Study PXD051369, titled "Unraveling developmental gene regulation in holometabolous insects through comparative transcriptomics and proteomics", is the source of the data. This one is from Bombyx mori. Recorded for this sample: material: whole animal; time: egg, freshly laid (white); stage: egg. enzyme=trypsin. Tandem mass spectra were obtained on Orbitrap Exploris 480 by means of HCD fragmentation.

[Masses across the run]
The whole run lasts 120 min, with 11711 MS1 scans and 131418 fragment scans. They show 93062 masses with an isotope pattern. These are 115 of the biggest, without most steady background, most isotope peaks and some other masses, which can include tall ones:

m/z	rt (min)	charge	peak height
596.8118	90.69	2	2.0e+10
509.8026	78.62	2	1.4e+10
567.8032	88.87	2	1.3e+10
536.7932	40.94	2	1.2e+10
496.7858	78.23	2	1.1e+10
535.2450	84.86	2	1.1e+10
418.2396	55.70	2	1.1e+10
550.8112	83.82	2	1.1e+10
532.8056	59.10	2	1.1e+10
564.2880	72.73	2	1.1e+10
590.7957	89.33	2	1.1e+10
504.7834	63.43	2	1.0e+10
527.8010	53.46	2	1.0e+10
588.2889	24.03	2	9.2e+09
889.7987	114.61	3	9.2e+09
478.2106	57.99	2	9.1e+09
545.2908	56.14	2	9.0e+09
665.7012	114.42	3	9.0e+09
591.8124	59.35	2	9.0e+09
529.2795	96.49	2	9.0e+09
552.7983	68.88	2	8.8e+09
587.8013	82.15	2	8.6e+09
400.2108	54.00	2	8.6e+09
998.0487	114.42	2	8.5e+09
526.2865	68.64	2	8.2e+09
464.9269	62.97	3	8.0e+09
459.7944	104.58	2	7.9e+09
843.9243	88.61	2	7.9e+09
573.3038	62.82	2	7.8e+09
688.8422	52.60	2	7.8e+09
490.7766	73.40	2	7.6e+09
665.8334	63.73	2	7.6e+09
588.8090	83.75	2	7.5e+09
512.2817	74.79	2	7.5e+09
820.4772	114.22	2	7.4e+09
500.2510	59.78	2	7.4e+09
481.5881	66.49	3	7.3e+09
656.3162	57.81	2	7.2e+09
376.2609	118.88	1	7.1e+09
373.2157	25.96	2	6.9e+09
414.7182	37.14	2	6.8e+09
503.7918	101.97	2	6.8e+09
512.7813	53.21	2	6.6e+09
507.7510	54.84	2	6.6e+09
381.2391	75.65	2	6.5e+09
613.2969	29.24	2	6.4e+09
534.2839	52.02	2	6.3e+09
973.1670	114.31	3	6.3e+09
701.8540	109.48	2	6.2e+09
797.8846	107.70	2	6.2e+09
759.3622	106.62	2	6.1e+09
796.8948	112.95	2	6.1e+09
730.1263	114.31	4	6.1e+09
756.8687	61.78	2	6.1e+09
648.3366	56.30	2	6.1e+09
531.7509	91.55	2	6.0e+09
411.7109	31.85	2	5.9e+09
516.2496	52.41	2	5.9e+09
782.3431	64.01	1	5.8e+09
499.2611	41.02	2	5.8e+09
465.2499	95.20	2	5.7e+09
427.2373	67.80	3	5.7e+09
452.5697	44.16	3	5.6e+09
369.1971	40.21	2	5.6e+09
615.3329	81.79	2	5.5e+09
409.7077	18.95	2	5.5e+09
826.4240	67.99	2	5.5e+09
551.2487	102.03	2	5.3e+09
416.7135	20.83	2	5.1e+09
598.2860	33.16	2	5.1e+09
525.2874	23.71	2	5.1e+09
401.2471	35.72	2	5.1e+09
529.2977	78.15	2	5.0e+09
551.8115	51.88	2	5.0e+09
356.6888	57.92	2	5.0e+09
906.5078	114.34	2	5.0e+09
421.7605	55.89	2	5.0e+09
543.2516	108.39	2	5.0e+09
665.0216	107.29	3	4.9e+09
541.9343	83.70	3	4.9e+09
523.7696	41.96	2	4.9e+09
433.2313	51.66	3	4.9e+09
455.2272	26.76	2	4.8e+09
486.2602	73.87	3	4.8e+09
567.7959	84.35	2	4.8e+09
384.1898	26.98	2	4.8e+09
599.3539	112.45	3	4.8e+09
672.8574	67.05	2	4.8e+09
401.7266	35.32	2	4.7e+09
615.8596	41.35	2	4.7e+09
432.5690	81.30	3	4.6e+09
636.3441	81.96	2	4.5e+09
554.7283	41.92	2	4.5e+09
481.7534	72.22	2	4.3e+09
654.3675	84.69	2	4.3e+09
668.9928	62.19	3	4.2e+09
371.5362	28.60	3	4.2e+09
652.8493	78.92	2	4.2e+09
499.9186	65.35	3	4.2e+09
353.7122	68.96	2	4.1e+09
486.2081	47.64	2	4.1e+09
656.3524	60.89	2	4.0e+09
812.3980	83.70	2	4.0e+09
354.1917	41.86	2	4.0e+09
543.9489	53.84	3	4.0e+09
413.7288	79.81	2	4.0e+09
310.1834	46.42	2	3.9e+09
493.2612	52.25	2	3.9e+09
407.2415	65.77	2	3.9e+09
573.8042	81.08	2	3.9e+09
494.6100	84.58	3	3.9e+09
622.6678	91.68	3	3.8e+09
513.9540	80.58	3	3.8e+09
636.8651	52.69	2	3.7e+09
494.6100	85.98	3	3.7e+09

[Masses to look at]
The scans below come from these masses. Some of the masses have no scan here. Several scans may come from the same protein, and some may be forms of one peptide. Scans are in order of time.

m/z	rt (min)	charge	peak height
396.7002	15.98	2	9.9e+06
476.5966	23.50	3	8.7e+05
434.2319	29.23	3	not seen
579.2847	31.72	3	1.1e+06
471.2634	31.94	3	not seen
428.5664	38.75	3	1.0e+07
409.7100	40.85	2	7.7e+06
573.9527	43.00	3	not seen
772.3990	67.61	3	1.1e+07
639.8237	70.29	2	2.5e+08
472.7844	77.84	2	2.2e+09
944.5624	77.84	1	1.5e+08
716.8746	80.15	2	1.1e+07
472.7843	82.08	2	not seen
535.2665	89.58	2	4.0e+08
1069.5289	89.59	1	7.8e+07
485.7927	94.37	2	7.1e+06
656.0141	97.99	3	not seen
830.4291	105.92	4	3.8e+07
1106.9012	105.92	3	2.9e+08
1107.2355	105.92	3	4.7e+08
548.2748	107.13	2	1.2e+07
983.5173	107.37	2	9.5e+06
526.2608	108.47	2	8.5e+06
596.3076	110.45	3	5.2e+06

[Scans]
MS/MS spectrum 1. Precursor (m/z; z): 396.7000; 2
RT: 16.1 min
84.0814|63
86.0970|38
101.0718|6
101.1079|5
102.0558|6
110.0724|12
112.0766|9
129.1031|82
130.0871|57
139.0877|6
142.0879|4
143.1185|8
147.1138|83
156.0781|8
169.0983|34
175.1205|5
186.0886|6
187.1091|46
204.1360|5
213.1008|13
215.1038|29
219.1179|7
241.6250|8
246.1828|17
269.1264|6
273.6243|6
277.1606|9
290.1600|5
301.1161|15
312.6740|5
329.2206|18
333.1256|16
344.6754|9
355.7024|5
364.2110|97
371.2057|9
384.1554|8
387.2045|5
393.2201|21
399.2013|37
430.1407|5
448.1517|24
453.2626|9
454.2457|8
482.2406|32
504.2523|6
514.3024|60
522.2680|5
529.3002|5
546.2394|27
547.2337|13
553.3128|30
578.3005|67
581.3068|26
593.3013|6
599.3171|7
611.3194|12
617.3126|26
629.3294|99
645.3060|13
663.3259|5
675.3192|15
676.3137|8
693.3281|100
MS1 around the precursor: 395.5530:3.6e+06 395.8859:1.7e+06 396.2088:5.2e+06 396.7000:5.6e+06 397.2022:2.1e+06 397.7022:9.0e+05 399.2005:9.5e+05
Explained peaks: {"147.1138": "y1", "246.1828": "y2", "393.2201": "y3", "578.3005": "y5", "693.3281": "y6", "215.1038": "b2", "129.1031": "y1-H2O", "130.0871": "y1-NH3", "329.2206": "y3-CH4SO", "504.2523": "y4-NH3", "514.3024": "y5-CH4SO", "629.3294": "y6-CH4SO", "675.3192": "y6-H2O", "187.1091": "a2", "301.1161": "internal-DGQ", "333.1256": "internal-GQM(+15.99)", "448.1517": "internal-DGQM(+15.99)", "84.0814": "imm. K-NH3", "101.0718": "imm. Q", "101.1079": "imm. K"}
Match: VDGQM(+15.99)VK (prob. 0.98)
Protein: Apolipophorins (A0A8R2AKU9)

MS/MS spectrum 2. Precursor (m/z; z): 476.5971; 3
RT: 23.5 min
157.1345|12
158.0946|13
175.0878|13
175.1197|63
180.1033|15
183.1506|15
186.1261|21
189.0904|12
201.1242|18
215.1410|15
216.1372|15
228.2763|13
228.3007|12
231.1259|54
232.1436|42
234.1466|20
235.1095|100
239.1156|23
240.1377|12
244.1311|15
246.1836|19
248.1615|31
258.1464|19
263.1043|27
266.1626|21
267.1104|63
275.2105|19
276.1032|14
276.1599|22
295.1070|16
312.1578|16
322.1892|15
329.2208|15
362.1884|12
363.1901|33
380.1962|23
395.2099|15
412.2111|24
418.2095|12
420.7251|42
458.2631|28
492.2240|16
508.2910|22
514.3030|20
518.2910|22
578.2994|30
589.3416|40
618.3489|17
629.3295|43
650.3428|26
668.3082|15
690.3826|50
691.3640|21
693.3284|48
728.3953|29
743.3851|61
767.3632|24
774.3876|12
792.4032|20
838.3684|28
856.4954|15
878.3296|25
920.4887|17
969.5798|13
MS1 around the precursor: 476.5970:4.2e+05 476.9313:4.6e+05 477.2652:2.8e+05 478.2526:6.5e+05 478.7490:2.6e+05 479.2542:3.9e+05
Compared with scan 1, this peptide measures about 635.38 Da heavier. Recurring here: scan 1's y2, y5 and y6.
Explained peaks: {"246.1836": "y2", "578.2994": "y5", "693.3284": "y6", "792.4032": "y7", "920.4887": "y8", "650.3428": "y11++", "266.1626": "b2", "395.2099": "b3", "508.2910": "b4", "518.2910": "b9++", "329.2208": "y3-CH4SO", "514.3030": "y5-CH4SO", "629.3295": "y6-CH4SO", "728.3953": "y7-CH4SO", "774.3876": "y7-H2O", "856.4954": "y8-CH4SO", "969.5798": "y9-CH4SO", "618.3489": "y11-CH4SO++"}
Match: KHEIKVDGQM(+15.99)VK (prob. 0.99)
Protein: Apolipophorins (A0A8R2AKU9)

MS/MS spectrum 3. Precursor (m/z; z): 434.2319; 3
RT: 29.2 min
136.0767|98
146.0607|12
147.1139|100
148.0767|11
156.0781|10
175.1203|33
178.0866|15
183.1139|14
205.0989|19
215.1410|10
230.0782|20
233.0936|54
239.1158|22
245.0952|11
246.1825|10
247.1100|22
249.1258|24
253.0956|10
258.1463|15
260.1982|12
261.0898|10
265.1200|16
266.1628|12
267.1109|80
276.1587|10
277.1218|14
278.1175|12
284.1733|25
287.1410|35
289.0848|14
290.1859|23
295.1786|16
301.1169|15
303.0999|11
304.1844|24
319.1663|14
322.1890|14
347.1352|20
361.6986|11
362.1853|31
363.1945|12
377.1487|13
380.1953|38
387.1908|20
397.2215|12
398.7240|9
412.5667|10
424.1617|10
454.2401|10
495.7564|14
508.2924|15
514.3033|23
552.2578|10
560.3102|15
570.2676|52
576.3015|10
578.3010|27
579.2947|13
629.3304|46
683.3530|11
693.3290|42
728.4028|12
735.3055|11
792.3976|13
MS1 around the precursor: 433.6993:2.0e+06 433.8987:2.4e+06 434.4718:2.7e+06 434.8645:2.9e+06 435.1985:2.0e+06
Explained peaks: {"147.1139": "y1", "246.1825": "y2", "578.3010": "y5", "693.3290": "y6", "792.3976": "y7", "267.1109": "b2", "380.1953": "b3", "508.2924": "b4", "304.1844": "b5++", "361.6986": "b6++", "454.2401": "b8++", "514.3033": "y5-CH4SO", "629.3304": "y6-CH4SO", "728.4028": "y7-CH4SO", "362.1853": "b3-H2O", "295.1786": "b5-H2O++", "239.1158": "a2", "412.5667": "prec-CH4SO+++", "301.1169": "internal-DGQ"}
Match: HEIKVDGQM(+15.99)VK at M+1 (prob. 0.99)
Protein: Apolipophorins (A0A8R2AKU9)

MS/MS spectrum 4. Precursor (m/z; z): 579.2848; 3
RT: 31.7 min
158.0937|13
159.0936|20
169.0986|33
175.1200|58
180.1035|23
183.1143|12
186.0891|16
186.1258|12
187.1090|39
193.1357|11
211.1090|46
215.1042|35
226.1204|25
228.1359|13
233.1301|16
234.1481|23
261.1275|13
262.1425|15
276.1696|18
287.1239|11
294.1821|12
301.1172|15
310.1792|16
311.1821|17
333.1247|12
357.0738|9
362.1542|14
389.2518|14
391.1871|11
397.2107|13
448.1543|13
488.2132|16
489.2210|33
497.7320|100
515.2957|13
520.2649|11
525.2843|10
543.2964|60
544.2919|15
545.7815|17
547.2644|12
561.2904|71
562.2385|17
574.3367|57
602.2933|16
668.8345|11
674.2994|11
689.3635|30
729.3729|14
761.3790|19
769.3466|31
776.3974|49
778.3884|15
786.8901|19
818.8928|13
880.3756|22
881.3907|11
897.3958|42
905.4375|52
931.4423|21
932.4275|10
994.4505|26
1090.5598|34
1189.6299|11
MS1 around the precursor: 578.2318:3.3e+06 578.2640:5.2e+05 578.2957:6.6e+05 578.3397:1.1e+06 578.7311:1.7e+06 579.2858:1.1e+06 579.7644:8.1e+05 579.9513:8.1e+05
Relative to scan 1, this peptide measures about 943.45 Da heavier. Shared peaks include that scan's b2. Shifted by that mass: that scan's y1 to 1090.5598 (y9 here), y2 to 1189.6299 (y10 here).
Explained peaks: {"175.1200": "y1", "276.1696": "y2", "389.2518": "y3", "574.3367": "y5", "1090.5598": "y9", "545.7815": "y9++", "1189.6299": "y10", "668.8345": "y11++", "761.3790": "y13++", "818.8928": "y14++", "215.1042": "b2", "674.2994": "b12++", "158.0937": "y1-NH3", "186.1258": "y3-H2O++", "729.3729": "y13-CH4SO++", "786.8901": "y14-CH4SO++", "187.1090": "a2", "301.1172": "internal-DGQ", "333.1247": "internal-GQM(+15.99)", "448.1543": "internal-DGQM(+15.99)"}
Match: VDGQM(+15.99)VK(+58.01)ESNGQITR (prob. 0.70); or something else (prob. 0.30)
Protein: Apolipophorins (A0A8R2AKU9), if the peptide is right

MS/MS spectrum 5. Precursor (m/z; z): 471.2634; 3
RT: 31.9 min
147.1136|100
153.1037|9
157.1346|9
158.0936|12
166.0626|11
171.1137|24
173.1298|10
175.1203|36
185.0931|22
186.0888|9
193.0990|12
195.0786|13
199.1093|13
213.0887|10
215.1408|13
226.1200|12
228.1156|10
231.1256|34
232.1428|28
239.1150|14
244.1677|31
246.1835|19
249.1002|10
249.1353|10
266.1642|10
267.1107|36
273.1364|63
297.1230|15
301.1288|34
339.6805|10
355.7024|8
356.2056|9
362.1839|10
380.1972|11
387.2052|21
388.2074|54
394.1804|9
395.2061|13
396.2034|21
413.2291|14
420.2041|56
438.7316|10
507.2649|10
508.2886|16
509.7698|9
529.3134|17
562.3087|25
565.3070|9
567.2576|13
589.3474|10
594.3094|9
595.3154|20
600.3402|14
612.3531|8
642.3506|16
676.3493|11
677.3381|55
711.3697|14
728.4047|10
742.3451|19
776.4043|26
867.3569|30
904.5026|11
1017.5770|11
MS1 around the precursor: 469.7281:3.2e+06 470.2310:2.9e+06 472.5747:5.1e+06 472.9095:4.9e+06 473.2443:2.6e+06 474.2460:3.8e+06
Compared with scan 2, this peptide measures about 16.00 Da lighter. Shared peaks include scan 2's b2, b3, b4 and y2. Shifted by that mass, divided by the ion's charge: scan 2's y5 to 562.3087, y6 to 677.3381, y7 to 776.4043, y8 to 904.5026, y11++ to 642.3506.
Explained peaks: {"147.1136": "y1", "246.1835": "y2", "562.3087": "y5", "677.3381": "y6", "776.4043": "y7", "904.5026": "y8", "1017.5770": "y9", "642.3506": "y11++", "266.1642": "b2", "395.2061": "b3", "508.2886": "b4", "380.1972": "y7-NH3++", "565.3070": "y10-NH3++", "249.1353": "b2-NH3", "509.7698": "b9-NH3++"}
Match: KHEIKVDGQMVK (prob. 0.99)
Protein: Apolipophorins (A0A8R2AKU9)

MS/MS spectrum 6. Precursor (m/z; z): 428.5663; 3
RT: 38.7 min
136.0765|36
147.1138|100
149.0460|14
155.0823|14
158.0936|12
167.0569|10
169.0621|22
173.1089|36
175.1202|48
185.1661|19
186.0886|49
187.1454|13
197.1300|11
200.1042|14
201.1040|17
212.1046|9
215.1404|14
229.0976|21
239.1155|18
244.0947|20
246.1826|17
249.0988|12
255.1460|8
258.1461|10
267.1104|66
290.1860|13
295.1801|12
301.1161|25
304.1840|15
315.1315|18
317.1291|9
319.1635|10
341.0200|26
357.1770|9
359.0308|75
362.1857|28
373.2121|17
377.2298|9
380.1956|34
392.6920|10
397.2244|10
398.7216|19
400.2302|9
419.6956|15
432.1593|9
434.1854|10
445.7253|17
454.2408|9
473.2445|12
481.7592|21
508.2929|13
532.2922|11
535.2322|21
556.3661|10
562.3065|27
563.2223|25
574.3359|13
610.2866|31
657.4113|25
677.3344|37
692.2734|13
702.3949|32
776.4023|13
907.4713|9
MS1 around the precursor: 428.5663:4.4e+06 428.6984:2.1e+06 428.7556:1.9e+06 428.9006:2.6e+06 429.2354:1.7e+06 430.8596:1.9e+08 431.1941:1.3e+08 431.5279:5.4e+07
Relative to scan 5, this peptide measures about 128.09 Da lighter. The peaks in common include that scan's y1, y2, y5, y6 and y7. Moved by the same mass: scan 5's b3 to 267.1104 (b2 here), b4 to 380.1956 (b3 here).
Explained peaks: {"147.1138": "y1", "246.1826": "y2", "562.3065": "y5", "677.3344": "y6", "776.4023": "y7", "267.1104": "b2", "380.1956": "b3", "508.2929": "b4", "304.1840": "b5++", "907.4713": "b8", "454.2408": "b8++", "249.0988": "b2-H2O", "362.1857": "b3-H2O", "295.1801": "b5-H2O++", "445.7253": "b8-NH3++", "239.1155": "a2", "301.1161": "internal-DGQ", "317.1291": "internal-GQM", "432.1593": "internal-DGQM"}
Match: HEIKVDGQMVK (prob. 0.99)
Protein: Apolipophorins (A0A8R2AKU9)

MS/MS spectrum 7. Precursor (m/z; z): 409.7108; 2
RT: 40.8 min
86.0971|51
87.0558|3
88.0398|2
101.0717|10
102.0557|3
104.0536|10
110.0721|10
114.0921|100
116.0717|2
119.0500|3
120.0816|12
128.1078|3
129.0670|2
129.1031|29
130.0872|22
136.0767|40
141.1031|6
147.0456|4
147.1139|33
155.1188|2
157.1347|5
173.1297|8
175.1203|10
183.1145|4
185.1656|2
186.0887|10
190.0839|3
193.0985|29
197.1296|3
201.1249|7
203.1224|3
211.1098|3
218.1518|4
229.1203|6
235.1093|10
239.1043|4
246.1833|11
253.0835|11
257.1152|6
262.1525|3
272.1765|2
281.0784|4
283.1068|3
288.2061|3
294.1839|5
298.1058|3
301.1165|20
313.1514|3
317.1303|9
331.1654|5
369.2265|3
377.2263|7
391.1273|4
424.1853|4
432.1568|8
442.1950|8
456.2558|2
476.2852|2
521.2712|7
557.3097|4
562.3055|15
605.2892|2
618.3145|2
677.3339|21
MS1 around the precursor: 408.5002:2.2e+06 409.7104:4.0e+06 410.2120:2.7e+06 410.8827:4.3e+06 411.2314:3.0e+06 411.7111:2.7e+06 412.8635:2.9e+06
Relative to scan 6, the neutral mass is about 465.27 Da lighter. The peaks in common include that scan's y1, y2, y5 and y6. Shifted by that mass: scan 6's b8 to 442.1950 (b4 here).
Explained peaks: {"147.1139": "y1", "246.1833": "y2", "377.2263": "y3", "562.3055": "y5", "677.3339": "y6", "257.1152": "b2", "442.1950": "b4", "129.1031": "y1-H2O", "130.0872": "y1-NH3", "239.1043": "b2-H2O", "424.1853": "b4-H2O", "114.0921": "a1", "229.1203": "a2", "301.1165": "internal-DGQ", "317.1303": "internal-GQM", "432.1568": "internal-DGQM", "88.0398": "imm. D", "101.0717": "imm. Q", "104.0536": "imm. M"}
Match: (+42.01)-VDGQMVK (prob. 0.85); or something else (prob. 0.15)
Protein: Apolipophorins (A0A8R2AKU9)

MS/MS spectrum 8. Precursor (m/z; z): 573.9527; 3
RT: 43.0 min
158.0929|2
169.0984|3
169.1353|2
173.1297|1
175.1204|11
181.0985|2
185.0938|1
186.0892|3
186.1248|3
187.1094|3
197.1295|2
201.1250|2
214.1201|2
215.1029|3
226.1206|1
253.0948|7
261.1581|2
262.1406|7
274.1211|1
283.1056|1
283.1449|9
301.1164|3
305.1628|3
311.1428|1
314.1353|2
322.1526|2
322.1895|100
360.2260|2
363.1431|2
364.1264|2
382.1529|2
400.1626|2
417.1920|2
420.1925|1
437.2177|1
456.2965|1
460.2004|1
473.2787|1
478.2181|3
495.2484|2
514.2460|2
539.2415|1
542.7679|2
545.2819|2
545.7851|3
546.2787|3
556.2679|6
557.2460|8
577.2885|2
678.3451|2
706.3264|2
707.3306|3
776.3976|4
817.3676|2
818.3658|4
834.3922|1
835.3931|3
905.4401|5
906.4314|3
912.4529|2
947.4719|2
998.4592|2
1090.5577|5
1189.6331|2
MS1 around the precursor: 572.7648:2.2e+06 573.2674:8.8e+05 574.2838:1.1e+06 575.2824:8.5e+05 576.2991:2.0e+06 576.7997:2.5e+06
Explained peaks: {"175.1204": "y1", "1090.5577": "y9", "545.7851": "y9++", "1189.6331": "y10", "215.1029": "b2", "158.0929": "y1-NH3", "186.1248": "y3-H2O++", "187.1094": "a2"}
Match: VDGQMVK(+58.01)ESNGQITR (prob. 0.30); or something else (prob. 0.70)
Protein: Apolipophorins (A0A8R2AKU9), if the peptide is right

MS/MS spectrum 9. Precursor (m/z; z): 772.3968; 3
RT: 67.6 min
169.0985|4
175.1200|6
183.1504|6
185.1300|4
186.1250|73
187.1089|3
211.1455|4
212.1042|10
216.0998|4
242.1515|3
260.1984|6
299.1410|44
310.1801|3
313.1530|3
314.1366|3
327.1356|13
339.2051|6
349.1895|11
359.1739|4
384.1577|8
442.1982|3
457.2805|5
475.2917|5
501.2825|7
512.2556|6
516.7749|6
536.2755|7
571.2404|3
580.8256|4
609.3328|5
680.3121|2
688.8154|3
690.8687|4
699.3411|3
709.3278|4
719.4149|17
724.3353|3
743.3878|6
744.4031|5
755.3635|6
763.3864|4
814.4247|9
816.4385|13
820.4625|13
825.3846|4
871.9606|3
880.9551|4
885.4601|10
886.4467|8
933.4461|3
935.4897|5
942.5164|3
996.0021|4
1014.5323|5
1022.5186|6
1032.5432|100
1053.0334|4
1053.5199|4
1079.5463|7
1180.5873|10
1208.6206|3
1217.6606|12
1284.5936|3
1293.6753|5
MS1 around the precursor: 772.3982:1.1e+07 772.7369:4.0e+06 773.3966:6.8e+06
Explained peaks: {"175.1200": "y1", "501.2825": "y4", "743.3878": "y6", "814.4247": "y7", "885.4601": "y8", "1079.5463": "y10", "1180.5873": "y11", "816.4385": "y15++", "880.9551": "y16++", "996.0021": "y18++", "1053.0334": "y19++", "211.1455": "b2", "1022.5186": "b9", "1293.6753": "b12", "871.9606": "y16-H2O++", "183.1504": "a2"}
Match: LPNTEEPLQITGHAANQPQTR (prob. 0.99)
Protein: Apolipophorins (A0A8R2AKU9)

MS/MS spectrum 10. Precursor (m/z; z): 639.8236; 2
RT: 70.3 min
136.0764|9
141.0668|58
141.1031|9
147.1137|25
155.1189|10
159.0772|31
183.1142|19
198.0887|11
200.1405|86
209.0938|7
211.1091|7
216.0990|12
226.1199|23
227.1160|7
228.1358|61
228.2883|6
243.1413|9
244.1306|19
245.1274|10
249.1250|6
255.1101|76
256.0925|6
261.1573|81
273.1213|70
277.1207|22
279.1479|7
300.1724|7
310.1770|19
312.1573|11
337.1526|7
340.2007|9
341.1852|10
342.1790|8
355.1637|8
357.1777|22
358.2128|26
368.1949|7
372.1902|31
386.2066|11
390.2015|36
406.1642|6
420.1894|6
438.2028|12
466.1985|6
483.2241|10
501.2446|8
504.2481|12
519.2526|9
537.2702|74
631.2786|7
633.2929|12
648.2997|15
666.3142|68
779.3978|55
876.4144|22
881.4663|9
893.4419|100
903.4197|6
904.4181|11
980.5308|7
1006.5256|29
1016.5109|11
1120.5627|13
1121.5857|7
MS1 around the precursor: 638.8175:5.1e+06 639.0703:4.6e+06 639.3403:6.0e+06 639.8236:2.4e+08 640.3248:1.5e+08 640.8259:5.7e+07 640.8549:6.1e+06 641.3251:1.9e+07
Explained peaks: {"147.1137": "y1", "261.1573": "y2", "390.2015": "y3", "537.2702": "y4", "666.3142": "y5", "779.3978": "y6", "893.4419": "y7", "1006.5256": "y8", "1120.5627": "y9", "159.0772": "b2", "273.1213": "b3", "386.2066": "b4", "244.1306": "y2-NH3", "372.1902": "y3-H2O", "648.2997": "y5-H2O", "876.4144": "y7-NH3", "141.0668": "b2-H2O", "255.1101": "b3-H2O", "256.0925": "b3-NH3", "368.1949": "b4-H2O", "483.2241": "b5-NH3", "245.1274": "a3", "358.2128": "a4", "198.0887": "internal-TN-H2O", "200.1405": "internal-NI-CO", "216.0990": "internal-TN", "228.1358": "internal-NI", "249.1250": "internal-EF-CO", "277.1207": "internal-EF", "342.1790": "internal-NIN", "357.1777": "internal-NLE", "406.1642": "internal-EFE", "504.2481": "internal-NLEF"}
Match: GTNINLEFENK (prob. 0.99)
Protein: Apolipophorins (A0A8R2AKU9)

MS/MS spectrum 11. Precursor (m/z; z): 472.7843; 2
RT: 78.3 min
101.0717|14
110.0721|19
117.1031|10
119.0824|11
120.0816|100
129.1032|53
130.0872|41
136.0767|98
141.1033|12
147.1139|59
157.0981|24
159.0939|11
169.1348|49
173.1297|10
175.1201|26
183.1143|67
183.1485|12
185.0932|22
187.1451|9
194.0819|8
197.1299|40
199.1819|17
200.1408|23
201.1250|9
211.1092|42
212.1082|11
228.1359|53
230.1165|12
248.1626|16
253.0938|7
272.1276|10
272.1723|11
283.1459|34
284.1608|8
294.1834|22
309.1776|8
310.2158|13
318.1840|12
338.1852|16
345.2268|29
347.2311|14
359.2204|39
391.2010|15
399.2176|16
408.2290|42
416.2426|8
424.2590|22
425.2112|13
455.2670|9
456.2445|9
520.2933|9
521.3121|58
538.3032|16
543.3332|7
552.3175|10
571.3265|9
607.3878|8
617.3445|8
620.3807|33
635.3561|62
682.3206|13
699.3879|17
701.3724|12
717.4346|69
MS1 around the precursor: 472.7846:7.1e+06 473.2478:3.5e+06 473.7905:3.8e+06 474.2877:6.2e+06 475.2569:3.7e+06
Explained peaks: {"147.1139": "y1", "294.1834": "y2", "408.2290": "y3", "521.3121": "y4", "620.3807": "y5", "717.4346": "y6", "359.2204": "y6++", "416.2426": "y7++", "228.1359": "b2", "424.2590": "b4", "129.1032": "y1-H2O", "130.0872": "y1-NH3", "391.2010": "y3-NH3", "211.1092": "b2-NH3", "200.1408": "a2", "310.2158": "internal-PVI", "571.3265": "internal-PVINF", "120.0816": "imm. F"}
Match: LNPVINFK (prob. 0.99)
Protein: Apolipophorins (A0A8R2AKU9)

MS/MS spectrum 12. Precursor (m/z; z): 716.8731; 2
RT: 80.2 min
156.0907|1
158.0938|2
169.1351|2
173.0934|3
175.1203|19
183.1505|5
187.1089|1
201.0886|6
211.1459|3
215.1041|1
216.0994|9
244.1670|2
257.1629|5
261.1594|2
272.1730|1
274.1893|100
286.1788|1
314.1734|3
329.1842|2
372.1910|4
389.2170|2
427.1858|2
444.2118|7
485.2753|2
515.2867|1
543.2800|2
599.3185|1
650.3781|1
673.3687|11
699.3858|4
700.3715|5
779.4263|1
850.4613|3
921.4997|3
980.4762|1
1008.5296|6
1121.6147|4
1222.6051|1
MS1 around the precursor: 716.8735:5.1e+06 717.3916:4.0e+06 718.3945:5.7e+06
Explained peaks: {"261.1594": "y3", "980.4762": "y9", "1222.6051": "y11", "211.1459": "b2", "187.1089": "y2-NH3", "183.1505": "a2"}
Match: PILEYQLAEDGGK (prob. 0.30); or something else (prob. 0.70)
Protein: Apolipophorins (A0A8R2AKU9), if the peptide is right

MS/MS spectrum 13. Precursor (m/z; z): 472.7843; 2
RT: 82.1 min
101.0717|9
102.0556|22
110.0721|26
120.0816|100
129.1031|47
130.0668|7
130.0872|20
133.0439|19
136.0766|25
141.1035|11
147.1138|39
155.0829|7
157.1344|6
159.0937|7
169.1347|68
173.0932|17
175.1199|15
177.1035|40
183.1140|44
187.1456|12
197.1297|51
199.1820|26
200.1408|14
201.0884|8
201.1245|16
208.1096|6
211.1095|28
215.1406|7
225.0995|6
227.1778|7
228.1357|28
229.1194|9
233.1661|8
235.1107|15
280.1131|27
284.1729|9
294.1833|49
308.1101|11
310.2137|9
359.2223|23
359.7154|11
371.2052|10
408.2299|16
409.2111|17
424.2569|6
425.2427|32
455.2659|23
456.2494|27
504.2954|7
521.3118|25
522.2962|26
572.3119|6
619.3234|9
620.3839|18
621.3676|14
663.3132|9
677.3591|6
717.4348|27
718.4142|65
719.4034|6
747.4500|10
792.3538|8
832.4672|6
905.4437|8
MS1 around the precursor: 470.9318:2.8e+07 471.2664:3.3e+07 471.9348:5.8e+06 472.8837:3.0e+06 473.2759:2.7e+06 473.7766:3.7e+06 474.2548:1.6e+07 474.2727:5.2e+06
Same precursor as scan 11, but 4 min later. The peaks in common include that scan's b4, y1, y2, y3, y4, y5, y6 and y6++.
Explained peaks: {"147.1138": "y1", "294.1833": "y2", "408.2299": "y3", "521.3118": "y4", "620.3839": "y5", "717.4348": "y6", "359.2223": "y6++", "228.1357": "b2", "424.2569": "b4", "129.1031": "y1-H2O", "130.0872": "y1-NH3", "211.1095": "b2-NH3", "200.1408": "a2", "310.2137": "internal-PVI", "120.0816": "imm. F"}
Match: LNPVINFK (prob. 0.99)
Protein: Apolipophorins (A0A8R2AKU9)

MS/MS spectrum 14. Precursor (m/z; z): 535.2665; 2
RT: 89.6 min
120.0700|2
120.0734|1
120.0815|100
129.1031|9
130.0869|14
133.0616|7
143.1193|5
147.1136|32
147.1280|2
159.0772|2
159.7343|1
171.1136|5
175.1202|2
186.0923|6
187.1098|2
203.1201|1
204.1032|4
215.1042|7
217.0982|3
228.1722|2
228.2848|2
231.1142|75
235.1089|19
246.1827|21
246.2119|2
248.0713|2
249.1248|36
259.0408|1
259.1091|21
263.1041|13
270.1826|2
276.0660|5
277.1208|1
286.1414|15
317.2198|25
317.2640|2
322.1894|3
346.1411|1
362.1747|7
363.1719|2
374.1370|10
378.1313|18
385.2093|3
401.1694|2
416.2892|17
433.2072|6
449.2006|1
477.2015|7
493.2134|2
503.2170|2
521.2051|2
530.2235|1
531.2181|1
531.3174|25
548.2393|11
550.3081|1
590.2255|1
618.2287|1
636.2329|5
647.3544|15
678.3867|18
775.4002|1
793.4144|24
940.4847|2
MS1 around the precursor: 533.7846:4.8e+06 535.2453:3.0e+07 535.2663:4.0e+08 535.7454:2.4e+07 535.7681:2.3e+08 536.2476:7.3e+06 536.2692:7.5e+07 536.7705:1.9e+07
Explained peaks: {"147.1136": "y1", "246.1827": "y2", "317.2198": "y3", "416.2892": "y4", "531.3174": "y5", "678.3867": "y6", "793.4144": "y7", "940.4847": "y8", "277.1208": "b2", "129.1031": "y1-H2O", "130.0869": "y1-NH3", "228.1722": "y2-H2O", "775.4002": "y7-H2O", "259.1091": "b2-H2O", "374.1370": "b3-H2O", "521.2051": "b4-H2O", "636.2329": "b5-H2O", "249.1248": "a2", "143.1193": "internal-VA-CO", "171.1136": "internal-VA", "187.1098": "internal-DV-CO", "215.1042": "internal-DV", "235.1089": "internal-FD-CO", "263.1041": "internal-FD", "270.1826": "internal-VAV", "286.1414": "internal-DVA", "362.1747": "internal-FDV", "378.1313": "internal-DFD", "385.2093": "internal-DVAV", "477.2015": "internal-DFDV", "120.0815": "imm. F"}
Match: EFDFDVAVK (prob. 0.99)
Protein: Apolipophorins (A0A8R2AKU9)

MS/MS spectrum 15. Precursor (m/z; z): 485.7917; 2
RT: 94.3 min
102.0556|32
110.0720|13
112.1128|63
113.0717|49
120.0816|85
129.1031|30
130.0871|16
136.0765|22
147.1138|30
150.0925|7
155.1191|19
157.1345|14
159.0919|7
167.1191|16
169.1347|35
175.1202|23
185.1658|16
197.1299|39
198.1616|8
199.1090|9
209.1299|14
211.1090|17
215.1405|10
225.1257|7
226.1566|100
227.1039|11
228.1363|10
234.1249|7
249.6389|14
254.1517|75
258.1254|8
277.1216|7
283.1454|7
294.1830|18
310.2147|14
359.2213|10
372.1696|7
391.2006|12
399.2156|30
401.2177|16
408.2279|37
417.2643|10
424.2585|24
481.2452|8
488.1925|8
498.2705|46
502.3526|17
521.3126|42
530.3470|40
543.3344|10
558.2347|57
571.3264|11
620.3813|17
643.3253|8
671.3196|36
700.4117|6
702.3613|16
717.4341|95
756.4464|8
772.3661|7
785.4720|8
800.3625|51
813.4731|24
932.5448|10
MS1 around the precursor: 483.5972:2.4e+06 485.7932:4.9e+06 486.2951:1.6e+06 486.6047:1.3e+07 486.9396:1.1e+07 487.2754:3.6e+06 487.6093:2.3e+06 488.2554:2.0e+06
Against scan 11, the neutral mass is about 26.01 Da heavier. Shared peaks include that scan's y1, y2, y3, y4, y5, y6 and y6++. Shifted by that mass: scan 11's b2 to 254.1517.
Explained peaks: {"147.1138": "y1", "294.1830": "y2", "408.2279": "y3", "521.3126": "y4", "620.3813": "y5", "717.4341": "y6", "359.2213": "y6++", "254.1517": "b2", "129.1031": "y1-H2O", "130.0871": "y1-NH3", "391.2006": "y3-NH3", "700.4117": "y6-NH3", "112.1128": "a1", "226.1566": "a2", "310.2147": "internal-PVI", "424.2585": "internal-NPVI", "571.3264": "internal-PVINF", "120.0816": "imm. F"}
Match: (+26.02)-LNPVINFK (prob. 0.85); or something else (prob. 0.15)
Protein: Apolipophorins (A0A8R2AKU9)

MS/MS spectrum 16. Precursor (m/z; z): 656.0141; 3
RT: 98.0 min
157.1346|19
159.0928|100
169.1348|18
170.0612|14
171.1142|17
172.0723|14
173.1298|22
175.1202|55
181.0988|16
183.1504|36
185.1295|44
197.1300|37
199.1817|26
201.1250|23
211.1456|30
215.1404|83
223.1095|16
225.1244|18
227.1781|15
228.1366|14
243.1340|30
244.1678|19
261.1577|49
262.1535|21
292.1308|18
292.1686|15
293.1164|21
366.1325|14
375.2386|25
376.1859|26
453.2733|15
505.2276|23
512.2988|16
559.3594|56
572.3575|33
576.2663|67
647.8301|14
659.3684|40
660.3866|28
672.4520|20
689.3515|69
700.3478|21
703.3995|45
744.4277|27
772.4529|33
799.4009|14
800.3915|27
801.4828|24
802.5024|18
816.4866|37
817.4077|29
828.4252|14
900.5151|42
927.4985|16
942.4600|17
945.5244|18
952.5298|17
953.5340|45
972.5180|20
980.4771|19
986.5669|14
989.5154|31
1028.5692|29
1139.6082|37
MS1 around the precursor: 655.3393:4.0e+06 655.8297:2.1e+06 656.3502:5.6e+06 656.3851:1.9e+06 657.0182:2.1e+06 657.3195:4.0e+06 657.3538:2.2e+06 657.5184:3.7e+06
Explained peaks: {"261.1577": "y3", "376.1859": "y4", "505.2276": "y5", "576.2663": "y6", "689.3515": "y7", "817.4077": "y8", "980.4771": "y9", "243.1340": "b2", "744.4277": "b6", "986.5669": "b8", "799.4009": "y8-H2O", "800.3915": "y8-NH3", "225.1244": "b2-H2O", "215.1404": "a2", "453.2733": "internal-PILE"}
Match: (+42.01)-SIYKPILEYQLAEDGGK (prob. 0.80); or SIYK(+42.01)PILEYQLAEDGGK (prob. 0.05)
The doubt is over which residue is modified.
Protein: Apolipophorins (A0A8R2AKU9)

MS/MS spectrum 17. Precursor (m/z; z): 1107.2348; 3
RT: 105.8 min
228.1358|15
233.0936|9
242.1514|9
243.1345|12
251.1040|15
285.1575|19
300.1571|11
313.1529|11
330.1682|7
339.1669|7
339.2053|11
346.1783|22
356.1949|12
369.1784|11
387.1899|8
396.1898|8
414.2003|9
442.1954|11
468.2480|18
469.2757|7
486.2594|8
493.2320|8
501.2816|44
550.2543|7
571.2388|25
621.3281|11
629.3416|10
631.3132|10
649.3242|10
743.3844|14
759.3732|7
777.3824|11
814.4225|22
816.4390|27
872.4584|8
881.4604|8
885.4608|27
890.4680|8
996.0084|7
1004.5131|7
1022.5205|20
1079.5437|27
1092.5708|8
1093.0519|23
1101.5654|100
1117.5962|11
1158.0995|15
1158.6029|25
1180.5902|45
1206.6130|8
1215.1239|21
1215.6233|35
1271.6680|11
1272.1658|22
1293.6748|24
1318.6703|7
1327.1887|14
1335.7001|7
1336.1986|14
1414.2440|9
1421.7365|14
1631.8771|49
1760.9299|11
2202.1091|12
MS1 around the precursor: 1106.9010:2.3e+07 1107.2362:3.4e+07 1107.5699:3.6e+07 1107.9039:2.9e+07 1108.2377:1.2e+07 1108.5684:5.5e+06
Explained peaks: {"501.2816": "y4", "629.3416": "y5", "743.3844": "y6", "814.4225": "y7", "885.4608": "y8", "1022.5205": "y9", "1079.5437": "y10", "1180.5902": "y11", "1293.6748": "y12", "1421.7365": "y13", "1631.8771": "y15", "816.4390": "y15++", "1760.9299": "y16", "996.0084": "y18++", "2202.1091": "y20", "1101.5654": "y20++", "1158.0995": "y21++", "1215.1239": "y22++", "1271.6680": "y23++", "1335.7001": "y24++", "251.1040": "b2", "493.2320": "b4", "550.2543": "b5", "649.3242": "b6", "777.3824": "b7", "890.4680": "b8", "1004.5131": "b9", "1117.5962": "b10", "1093.0519": "y20-NH3++", "1206.6130": "y22-NH3++", "1327.1887": "y24-NH3++", "233.0936": "b2-H2O", "346.1783": "b3-H2O", "631.3132": "b6-H2O", "759.3732": "b7-H2O", "872.4584": "b8-H2O", "621.3281": "a6", "228.1358": "internal-VQ", "242.1514": "internal-QI", "243.1345": "internal-LE", "285.1575": "internal-GVQ", "300.1571": "internal-LEG", "313.1529": "internal-PNT", "330.1682": "internal-SLE", "339.2053": "internal-PLQ", "356.1949": "internal-QIN", "387.1899": "internal-SLEG", "414.2003": "internal-EGVQ", "442.1954": "internal-PNTE", "468.2480": "internal-EPLQ", "571.2388": "internal-PNTEE", "1158.6029": "y21++ isotope", "1215.6233": "y22++ isotope", "1272.1658": "y23++ isotope", "1336.1986": "y24++ isotope"}
Match: YSLEGVQINLPNTEEPLQITGHAANQPQTR at M+1 (prob. 0.90)
Protein: Apolipophorins (A0A8R2AKU9)

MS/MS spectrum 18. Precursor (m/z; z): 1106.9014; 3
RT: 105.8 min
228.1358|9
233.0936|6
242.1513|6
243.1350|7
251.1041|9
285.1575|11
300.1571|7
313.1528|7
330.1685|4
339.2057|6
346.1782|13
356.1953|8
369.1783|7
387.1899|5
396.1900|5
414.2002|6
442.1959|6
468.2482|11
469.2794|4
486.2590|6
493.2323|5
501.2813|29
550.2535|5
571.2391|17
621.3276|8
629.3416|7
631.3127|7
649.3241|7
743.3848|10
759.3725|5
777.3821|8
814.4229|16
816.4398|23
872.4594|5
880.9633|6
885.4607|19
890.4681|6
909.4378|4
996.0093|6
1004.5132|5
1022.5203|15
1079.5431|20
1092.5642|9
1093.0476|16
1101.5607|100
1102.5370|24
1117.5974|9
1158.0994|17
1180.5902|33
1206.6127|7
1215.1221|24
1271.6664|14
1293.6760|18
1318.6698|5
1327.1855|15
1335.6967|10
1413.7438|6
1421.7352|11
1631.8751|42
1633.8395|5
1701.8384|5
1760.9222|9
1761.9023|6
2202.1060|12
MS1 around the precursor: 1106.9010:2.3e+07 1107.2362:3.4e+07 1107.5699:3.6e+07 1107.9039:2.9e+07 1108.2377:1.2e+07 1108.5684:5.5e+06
Against scan 9, the neutral mass is about 1003.51 Da heavier. Recurring here: scan 9's y6, y7, y8, y10, y11, y15++, y16++ and y18++.
Explained peaks: {"501.2813": "y4", "629.3416": "y5", "743.3848": "y6", "814.4229": "y7", "885.4607": "y8", "1022.5203": "y9", "1079.5431": "y10", "1180.5902": "y11", "1293.6760": "y12", "1421.7352": "y13", "1631.8751": "y15", "816.4398": "y15++", "1760.9222": "y16", "880.9633": "y16++", "996.0093": "y18++", "2202.1060": "y20", "1101.5607": "y20++", "1158.0994": "y21++", "1215.1221": "y22++", "1271.6664": "y23++", "1335.6967": "y24++", "1413.7438": "y26++", "251.1041": "b2", "493.2323": "b4", "550.2535": "b5", "649.3241": "b6", "777.3821": "b7", "890.4681": "b8", "1004.5132": "b9", "1117.5974": "b10", "1093.0476": "y20-NH3++", "1206.6127": "y22-NH3++", "1327.1855": "y24-NH3++", "233.0936": "b2-H2O", "346.1782": "b3-H2O", "631.3127": "b6-H2O", "759.3725": "b7-H2O", "872.4594": "b8-H2O", "621.3276": "a6", "228.1358": "internal-VQ", "242.1513": "internal-QI", "243.1350": "internal-LE", "285.1575": "internal-GVQ", "300.1571": "internal-LEG", "313.1528": "internal-PNT", "330.1685": "internal-SLE", "339.2057": "internal-PLQ", "356.1953": "internal-QIN", "387.1899": "internal-SLEG", "414.2002": "internal-EGVQ", "442.1959": "internal-PNTE", "468.2482": "internal-EPLQ", "469.2794": "internal-QINL", "571.2391": "internal-PNTEE"}
Match: YSLEGVQINLPNTEEPLQITGHAANQPQTR (prob. 0.99)
Protein: Apolipophorins (A0A8R2AKU9)

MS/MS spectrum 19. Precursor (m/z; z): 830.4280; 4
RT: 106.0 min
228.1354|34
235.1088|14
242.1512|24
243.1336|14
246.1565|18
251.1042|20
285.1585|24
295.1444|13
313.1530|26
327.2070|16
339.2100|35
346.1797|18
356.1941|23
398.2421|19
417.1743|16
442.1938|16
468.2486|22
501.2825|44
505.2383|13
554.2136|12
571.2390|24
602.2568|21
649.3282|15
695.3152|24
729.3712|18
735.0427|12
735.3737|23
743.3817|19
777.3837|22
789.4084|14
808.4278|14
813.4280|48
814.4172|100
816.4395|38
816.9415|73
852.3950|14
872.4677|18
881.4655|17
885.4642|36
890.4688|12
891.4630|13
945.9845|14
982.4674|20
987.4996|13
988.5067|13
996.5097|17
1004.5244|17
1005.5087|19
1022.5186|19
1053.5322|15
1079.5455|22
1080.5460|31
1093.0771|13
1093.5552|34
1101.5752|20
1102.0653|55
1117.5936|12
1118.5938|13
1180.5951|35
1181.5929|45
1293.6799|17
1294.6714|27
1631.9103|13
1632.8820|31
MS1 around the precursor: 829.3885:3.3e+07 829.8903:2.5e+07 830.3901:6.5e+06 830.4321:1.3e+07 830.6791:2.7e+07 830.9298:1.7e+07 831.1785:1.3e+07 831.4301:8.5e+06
Same neutral mass as scan 18, at another charge and at about the same time. Recurring here: that scan's y7, y8, y9, y10, y11, y12, y15++ and y20++.
Explained peaks: {"501.2825": "y4", "743.3817": "y6", "814.4172": "y7", "885.4642": "y8", "1022.5186": "y9", "1079.5455": "y10", "1180.5951": "y11", "1293.6799": "y12", "816.4395": "y15++", "1101.5752": "y20++", "251.1042": "b2", "649.3282": "b6", "777.3837": "b7", "890.4688": "b8", "1004.5244": "b9", "1117.5936": "b10", "1005.5087": "y9-NH3", "987.4996": "y18-NH3++", "346.1797": "b3-H2O", "872.4677": "b8-H2O", "285.1585": "internal-GVQ", "295.1444": "internal-PNT-H2O", "313.1530": "internal-PNT", "356.1941": "internal-QIN", "398.2421": "internal-GVQI", "442.1938": "internal-PNTE", "468.2486": "internal-EPLQ", "571.2390": "internal-PNTEE", "816.9415": "y15++ isotope", "1118.5938": "b10 isotope", "1181.5929": "y11 isotope"}
Match: YSLEGVQINLPNTEEPLQITGHAANQPQTR (prob. 0.99)
Protein: Apolipophorins (A0A8R2AKU9)

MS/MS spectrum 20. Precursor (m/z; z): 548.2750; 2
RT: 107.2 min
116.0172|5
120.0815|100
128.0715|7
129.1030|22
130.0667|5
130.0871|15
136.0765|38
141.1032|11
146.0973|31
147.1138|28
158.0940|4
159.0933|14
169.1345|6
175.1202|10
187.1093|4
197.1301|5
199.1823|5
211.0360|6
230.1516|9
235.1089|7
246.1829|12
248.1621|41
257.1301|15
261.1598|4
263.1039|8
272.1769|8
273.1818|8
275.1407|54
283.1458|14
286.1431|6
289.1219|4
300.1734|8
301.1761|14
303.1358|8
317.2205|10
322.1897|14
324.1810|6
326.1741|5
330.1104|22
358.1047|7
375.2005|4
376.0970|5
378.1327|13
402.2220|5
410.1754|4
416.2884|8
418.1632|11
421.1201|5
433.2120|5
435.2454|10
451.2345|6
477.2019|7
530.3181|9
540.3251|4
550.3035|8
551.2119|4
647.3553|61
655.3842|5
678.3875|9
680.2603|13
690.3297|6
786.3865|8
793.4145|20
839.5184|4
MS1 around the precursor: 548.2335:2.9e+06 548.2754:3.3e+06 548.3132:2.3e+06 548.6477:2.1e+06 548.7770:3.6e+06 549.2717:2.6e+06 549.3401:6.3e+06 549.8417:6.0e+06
Against scan 14, the neutral mass is about 26.02 Da heavier. The peaks in common include that scan's y1, y2, y3, y4, y6 and y7. Moved by the same mass: scan 14's b2 to 303.1358.
Explained peaks: {"147.1138": "y1", "246.1829": "y2", "317.2205": "y3", "416.2884": "y4", "678.3875": "y6", "793.4145": "y7", "303.1358": "b2", "418.1632": "b3", "680.2603": "b5", "129.1030": "y1-H2O", "130.0871": "y1-NH3", "128.0715": "a1", "275.1407": "a2", "286.1431": "internal-DVA", "378.1327": "internal-DFD", "410.1754": "internal-FDF", "433.2120": "internal-FDVA", "477.2019": "internal-DFDV", "120.0815": "imm. F"}
Match: (+26.02)-EFDFDVAVK (prob. 0.90)
Protein: Apolipophorins (A0A8R2AKU9)

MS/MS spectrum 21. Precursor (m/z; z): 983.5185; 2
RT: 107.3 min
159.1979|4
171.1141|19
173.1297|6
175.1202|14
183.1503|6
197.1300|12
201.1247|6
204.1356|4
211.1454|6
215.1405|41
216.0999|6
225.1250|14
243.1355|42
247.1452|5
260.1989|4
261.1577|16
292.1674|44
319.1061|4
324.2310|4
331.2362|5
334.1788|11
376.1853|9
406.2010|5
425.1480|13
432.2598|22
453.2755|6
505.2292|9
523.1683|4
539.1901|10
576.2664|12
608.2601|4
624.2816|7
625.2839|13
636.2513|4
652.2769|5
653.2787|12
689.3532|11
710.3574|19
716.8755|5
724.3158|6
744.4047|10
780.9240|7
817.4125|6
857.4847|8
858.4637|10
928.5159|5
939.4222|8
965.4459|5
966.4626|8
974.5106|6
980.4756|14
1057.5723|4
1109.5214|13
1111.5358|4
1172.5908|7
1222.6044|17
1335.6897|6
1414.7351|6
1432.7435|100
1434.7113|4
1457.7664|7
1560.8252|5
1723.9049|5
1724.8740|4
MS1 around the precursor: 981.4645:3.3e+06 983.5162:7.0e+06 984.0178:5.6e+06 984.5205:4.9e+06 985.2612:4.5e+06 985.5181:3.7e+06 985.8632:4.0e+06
Explained peaks: {"204.1356": "y2", "261.1577": "y3", "376.1853": "y4", "505.2292": "y5", "576.2664": "y6", "689.3532": "y7", "817.4125": "y8", "980.4756": "y9", "1109.5214": "y10", "1222.6044": "y11", "1335.6897": "y12", "1432.7435": "y13", "716.8755": "y13++", "1560.8252": "y14", "780.9240": "y14++", "1723.9049": "y15", "243.1355": "b2", "406.2010": "b3", "1414.7351": "y13-H2O", "225.1250": "b2-H2O", "215.1405": "a2", "974.5106": "prec-H2O++", "183.1503": "internal-PI-CO", "211.1454": "internal-PI", "292.1674": "internal-YK", "324.2310": "internal-PIL", "453.2755": "internal-PILE"}
Match: (+42.01)-SIYKPILEYQLAEDGGK (prob. 0.90)
Protein: Apolipophorins (A0A8R2AKU9)

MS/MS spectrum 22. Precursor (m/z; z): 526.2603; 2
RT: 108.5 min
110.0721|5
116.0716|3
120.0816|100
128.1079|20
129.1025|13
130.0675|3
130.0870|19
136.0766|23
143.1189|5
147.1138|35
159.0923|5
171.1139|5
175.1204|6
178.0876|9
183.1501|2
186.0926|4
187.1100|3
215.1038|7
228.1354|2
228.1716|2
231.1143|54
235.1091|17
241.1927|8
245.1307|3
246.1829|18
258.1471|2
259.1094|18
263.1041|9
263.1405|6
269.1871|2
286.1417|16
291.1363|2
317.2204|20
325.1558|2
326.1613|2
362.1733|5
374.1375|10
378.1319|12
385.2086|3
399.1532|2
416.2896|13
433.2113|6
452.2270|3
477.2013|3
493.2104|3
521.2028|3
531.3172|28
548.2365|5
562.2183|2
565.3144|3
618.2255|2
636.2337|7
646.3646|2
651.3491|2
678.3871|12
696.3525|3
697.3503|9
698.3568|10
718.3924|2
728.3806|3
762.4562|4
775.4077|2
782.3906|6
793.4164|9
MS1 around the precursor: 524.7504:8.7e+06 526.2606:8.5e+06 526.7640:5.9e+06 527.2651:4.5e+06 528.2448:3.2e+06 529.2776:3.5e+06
Against scan 14, this peptide measures about 18.01 Da lighter. Shared peaks include scan 14's y1, y2, y3, y4, y5, y6 and y7. Shifted by that mass: scan 14's b2 to 259.1094.
Explained peaks: {"147.1138": "y1", "246.1829": "y2", "317.2204": "y3", "416.2896": "y4", "531.3172": "y5", "678.3871": "y6", "793.4164": "y7", "259.1094": "b2", "374.1375": "b3", "521.2028": "b4", "636.2337": "b5", "129.1025": "y1-H2O", "130.0870": "y1-NH3", "228.1716": "y2-H2O", "775.4077": "y7-H2O", "618.2255": "b5-H2O", "231.1143": "a2", "493.2104": "a4", "143.1189": "internal-VA-CO", "171.1139": "internal-VA", "187.1100": "internal-DV-CO", "215.1038": "internal-DV", "235.1091": "internal-FD-CO", "263.1041": "internal-FD", "286.1417": "internal-DVA", "362.1733": "internal-FDV", "378.1319": "internal-DFD", "385.2086": "internal-DVAV", "433.2113": "internal-FDVA", "477.2013": "internal-DFDV", "120.0816": "imm. F"}
Match: (-18.01)-EFDFDVAVK (prob. 0.75); or something else (prob. 0.25)
Protein: Apolipophorins (A0A8R2AKU9), if the peptide is right

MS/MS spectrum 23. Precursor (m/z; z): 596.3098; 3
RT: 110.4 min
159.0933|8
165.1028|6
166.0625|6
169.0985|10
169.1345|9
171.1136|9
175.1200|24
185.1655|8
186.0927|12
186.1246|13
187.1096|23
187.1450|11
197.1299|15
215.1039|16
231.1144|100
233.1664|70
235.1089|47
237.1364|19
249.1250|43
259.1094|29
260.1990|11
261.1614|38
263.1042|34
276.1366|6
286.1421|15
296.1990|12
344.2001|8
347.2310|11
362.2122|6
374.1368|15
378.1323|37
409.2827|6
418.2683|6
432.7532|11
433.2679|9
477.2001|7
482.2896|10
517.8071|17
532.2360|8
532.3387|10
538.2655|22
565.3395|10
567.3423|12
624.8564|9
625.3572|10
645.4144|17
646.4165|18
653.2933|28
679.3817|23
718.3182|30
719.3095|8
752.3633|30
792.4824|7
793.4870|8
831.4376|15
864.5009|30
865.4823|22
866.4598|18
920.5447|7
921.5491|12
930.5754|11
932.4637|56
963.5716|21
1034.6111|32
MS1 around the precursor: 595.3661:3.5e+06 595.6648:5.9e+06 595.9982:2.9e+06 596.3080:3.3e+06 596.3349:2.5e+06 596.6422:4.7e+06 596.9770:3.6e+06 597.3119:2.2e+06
Relative to scan 14, the neutral mass is about 717.39 Da heavier. Shifted by that mass: scan 14's y1 to 864.5009 (y7 here), y2 to 963.5716 (y8 here), y3 to 1034.6111 (y9 here).
Explained peaks: {"260.1990": "y2", "347.2310": "y3", "418.2683": "y4", "565.3395": "y5", "679.3817": "y6", "864.5009": "y7", "432.7532": "y7++", "963.5716": "y8", "482.2896": "y8++", "1034.6111": "y9", "517.8071": "y9++", "567.3423": "y10++", "624.8564": "y11++", "259.1094": "b2-H2O", "374.1368": "b3-H2O", "249.1250": "a2", "286.1421": "internal-DVA", "378.1323": "internal-DFD", "477.2001": "internal-DFDV", "625.3572": "y11++ isotope"}
Match: EFDFDVAVK(+57.02)NFASLK (prob. 0.90)
Protein: Apolipophorins (A0A8R2AKU9)

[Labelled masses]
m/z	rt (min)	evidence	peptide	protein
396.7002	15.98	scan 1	VDGQM(+15.99)VK	Apolipophorins (A0A8R2AKU9)
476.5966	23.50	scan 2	KHEIKVDGQM(+15.99)VK	Apolipophorins (A0A8R2AKU9)
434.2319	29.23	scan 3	HEIKVDGQM(+15.99)VK at M+1	Apolipophorins (A0A8R2AKU9)
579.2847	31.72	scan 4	VDGQM(+15.99)VK(+58.01)ESNGQITR (uncertain)	Apolipophorins (A0A8R2AKU9), if the peptide is right
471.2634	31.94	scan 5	KHEIKVDGQMVK	Apolipophorins (A0A8R2AKU9)
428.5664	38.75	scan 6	HEIKVDGQMVK	Apolipophorins (A0A8R2AKU9)
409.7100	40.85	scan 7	(+42.01)-VDGQMVK	Apolipophorins (A0A8R2AKU9)
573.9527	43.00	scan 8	VDGQMVK(+58.01)ESNGQITR (only a guess)	Apolipophorins (A0A8R2AKU9), if the peptide is right
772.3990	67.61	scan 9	LPNTEEPLQITGHAANQPQTR	Apolipophorins (A0A8R2AKU9)
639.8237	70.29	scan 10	GTNINLEFENK	Apolipophorins (A0A8R2AKU9)
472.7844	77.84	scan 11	LNPVINFK	Apolipophorins (A0A8R2AKU9)
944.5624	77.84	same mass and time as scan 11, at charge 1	LNPVINFK	Apolipophorins (A0A8R2AKU9)
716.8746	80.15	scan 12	PILEYQLAEDGGK (only a guess)	Apolipophorins (A0A8R2AKU9), if the peptide is right
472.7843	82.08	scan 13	LNPVINFK	Apolipophorins (A0A8R2AKU9)
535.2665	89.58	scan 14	EFDFDVAVK	Apolipophorins (A0A8R2AKU9)
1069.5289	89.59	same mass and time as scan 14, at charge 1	EFDFDVAVK	Apolipophorins (A0A8R2AKU9)
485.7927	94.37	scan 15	(+26.02)-LNPVINFK	Apolipophorins (A0A8R2AKU9)
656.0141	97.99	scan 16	(+42.01)-SIYKPILEYQLAEDGGK (site uncertain)	Apolipophorins (A0A8R2AKU9)
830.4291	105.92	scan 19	YSLEGVQINLPNTEEPLQITGHAANQPQTR	Apolipophorins (A0A8R2AKU9)
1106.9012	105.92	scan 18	YSLEGVQINLPNTEEPLQITGHAANQPQTR	Apolipophorins (A0A8R2AKU9)
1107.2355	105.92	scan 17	YSLEGVQINLPNTEEPLQITGHAANQPQTR at M+1	Apolipophorins (A0A8R2AKU9)
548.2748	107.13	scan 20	(+26.02)-EFDFDVAVK	Apolipophorins (A0A8R2AKU9)
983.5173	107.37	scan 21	(+42.01)-SIYKPILEYQLAEDGGK	Apolipophorins (A0A8R2AKU9)
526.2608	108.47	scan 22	(-18.01)-EFDFDVAVK (uncertain)	Apolipophorins (A0A8R2AKU9), if the peptide is right
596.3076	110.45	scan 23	EFDFDVAVK(+57.02)NFASLK	Apolipophorins (A0A8R2AKU9)

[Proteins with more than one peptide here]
- Scans 1, 2, 3, 5, 6, 7, 9, 10, 11, 13, 14, 15, 16, 17, 18, 19, 20, 21 and 23: 10 peptides of Apolipophorins (A0A8R2AKU9). These scans cover residues 1097-1125, 1134-1178 and 1183-1201 of its 3314 residues. Scans 4, 8, 12 and 22 may belong here too.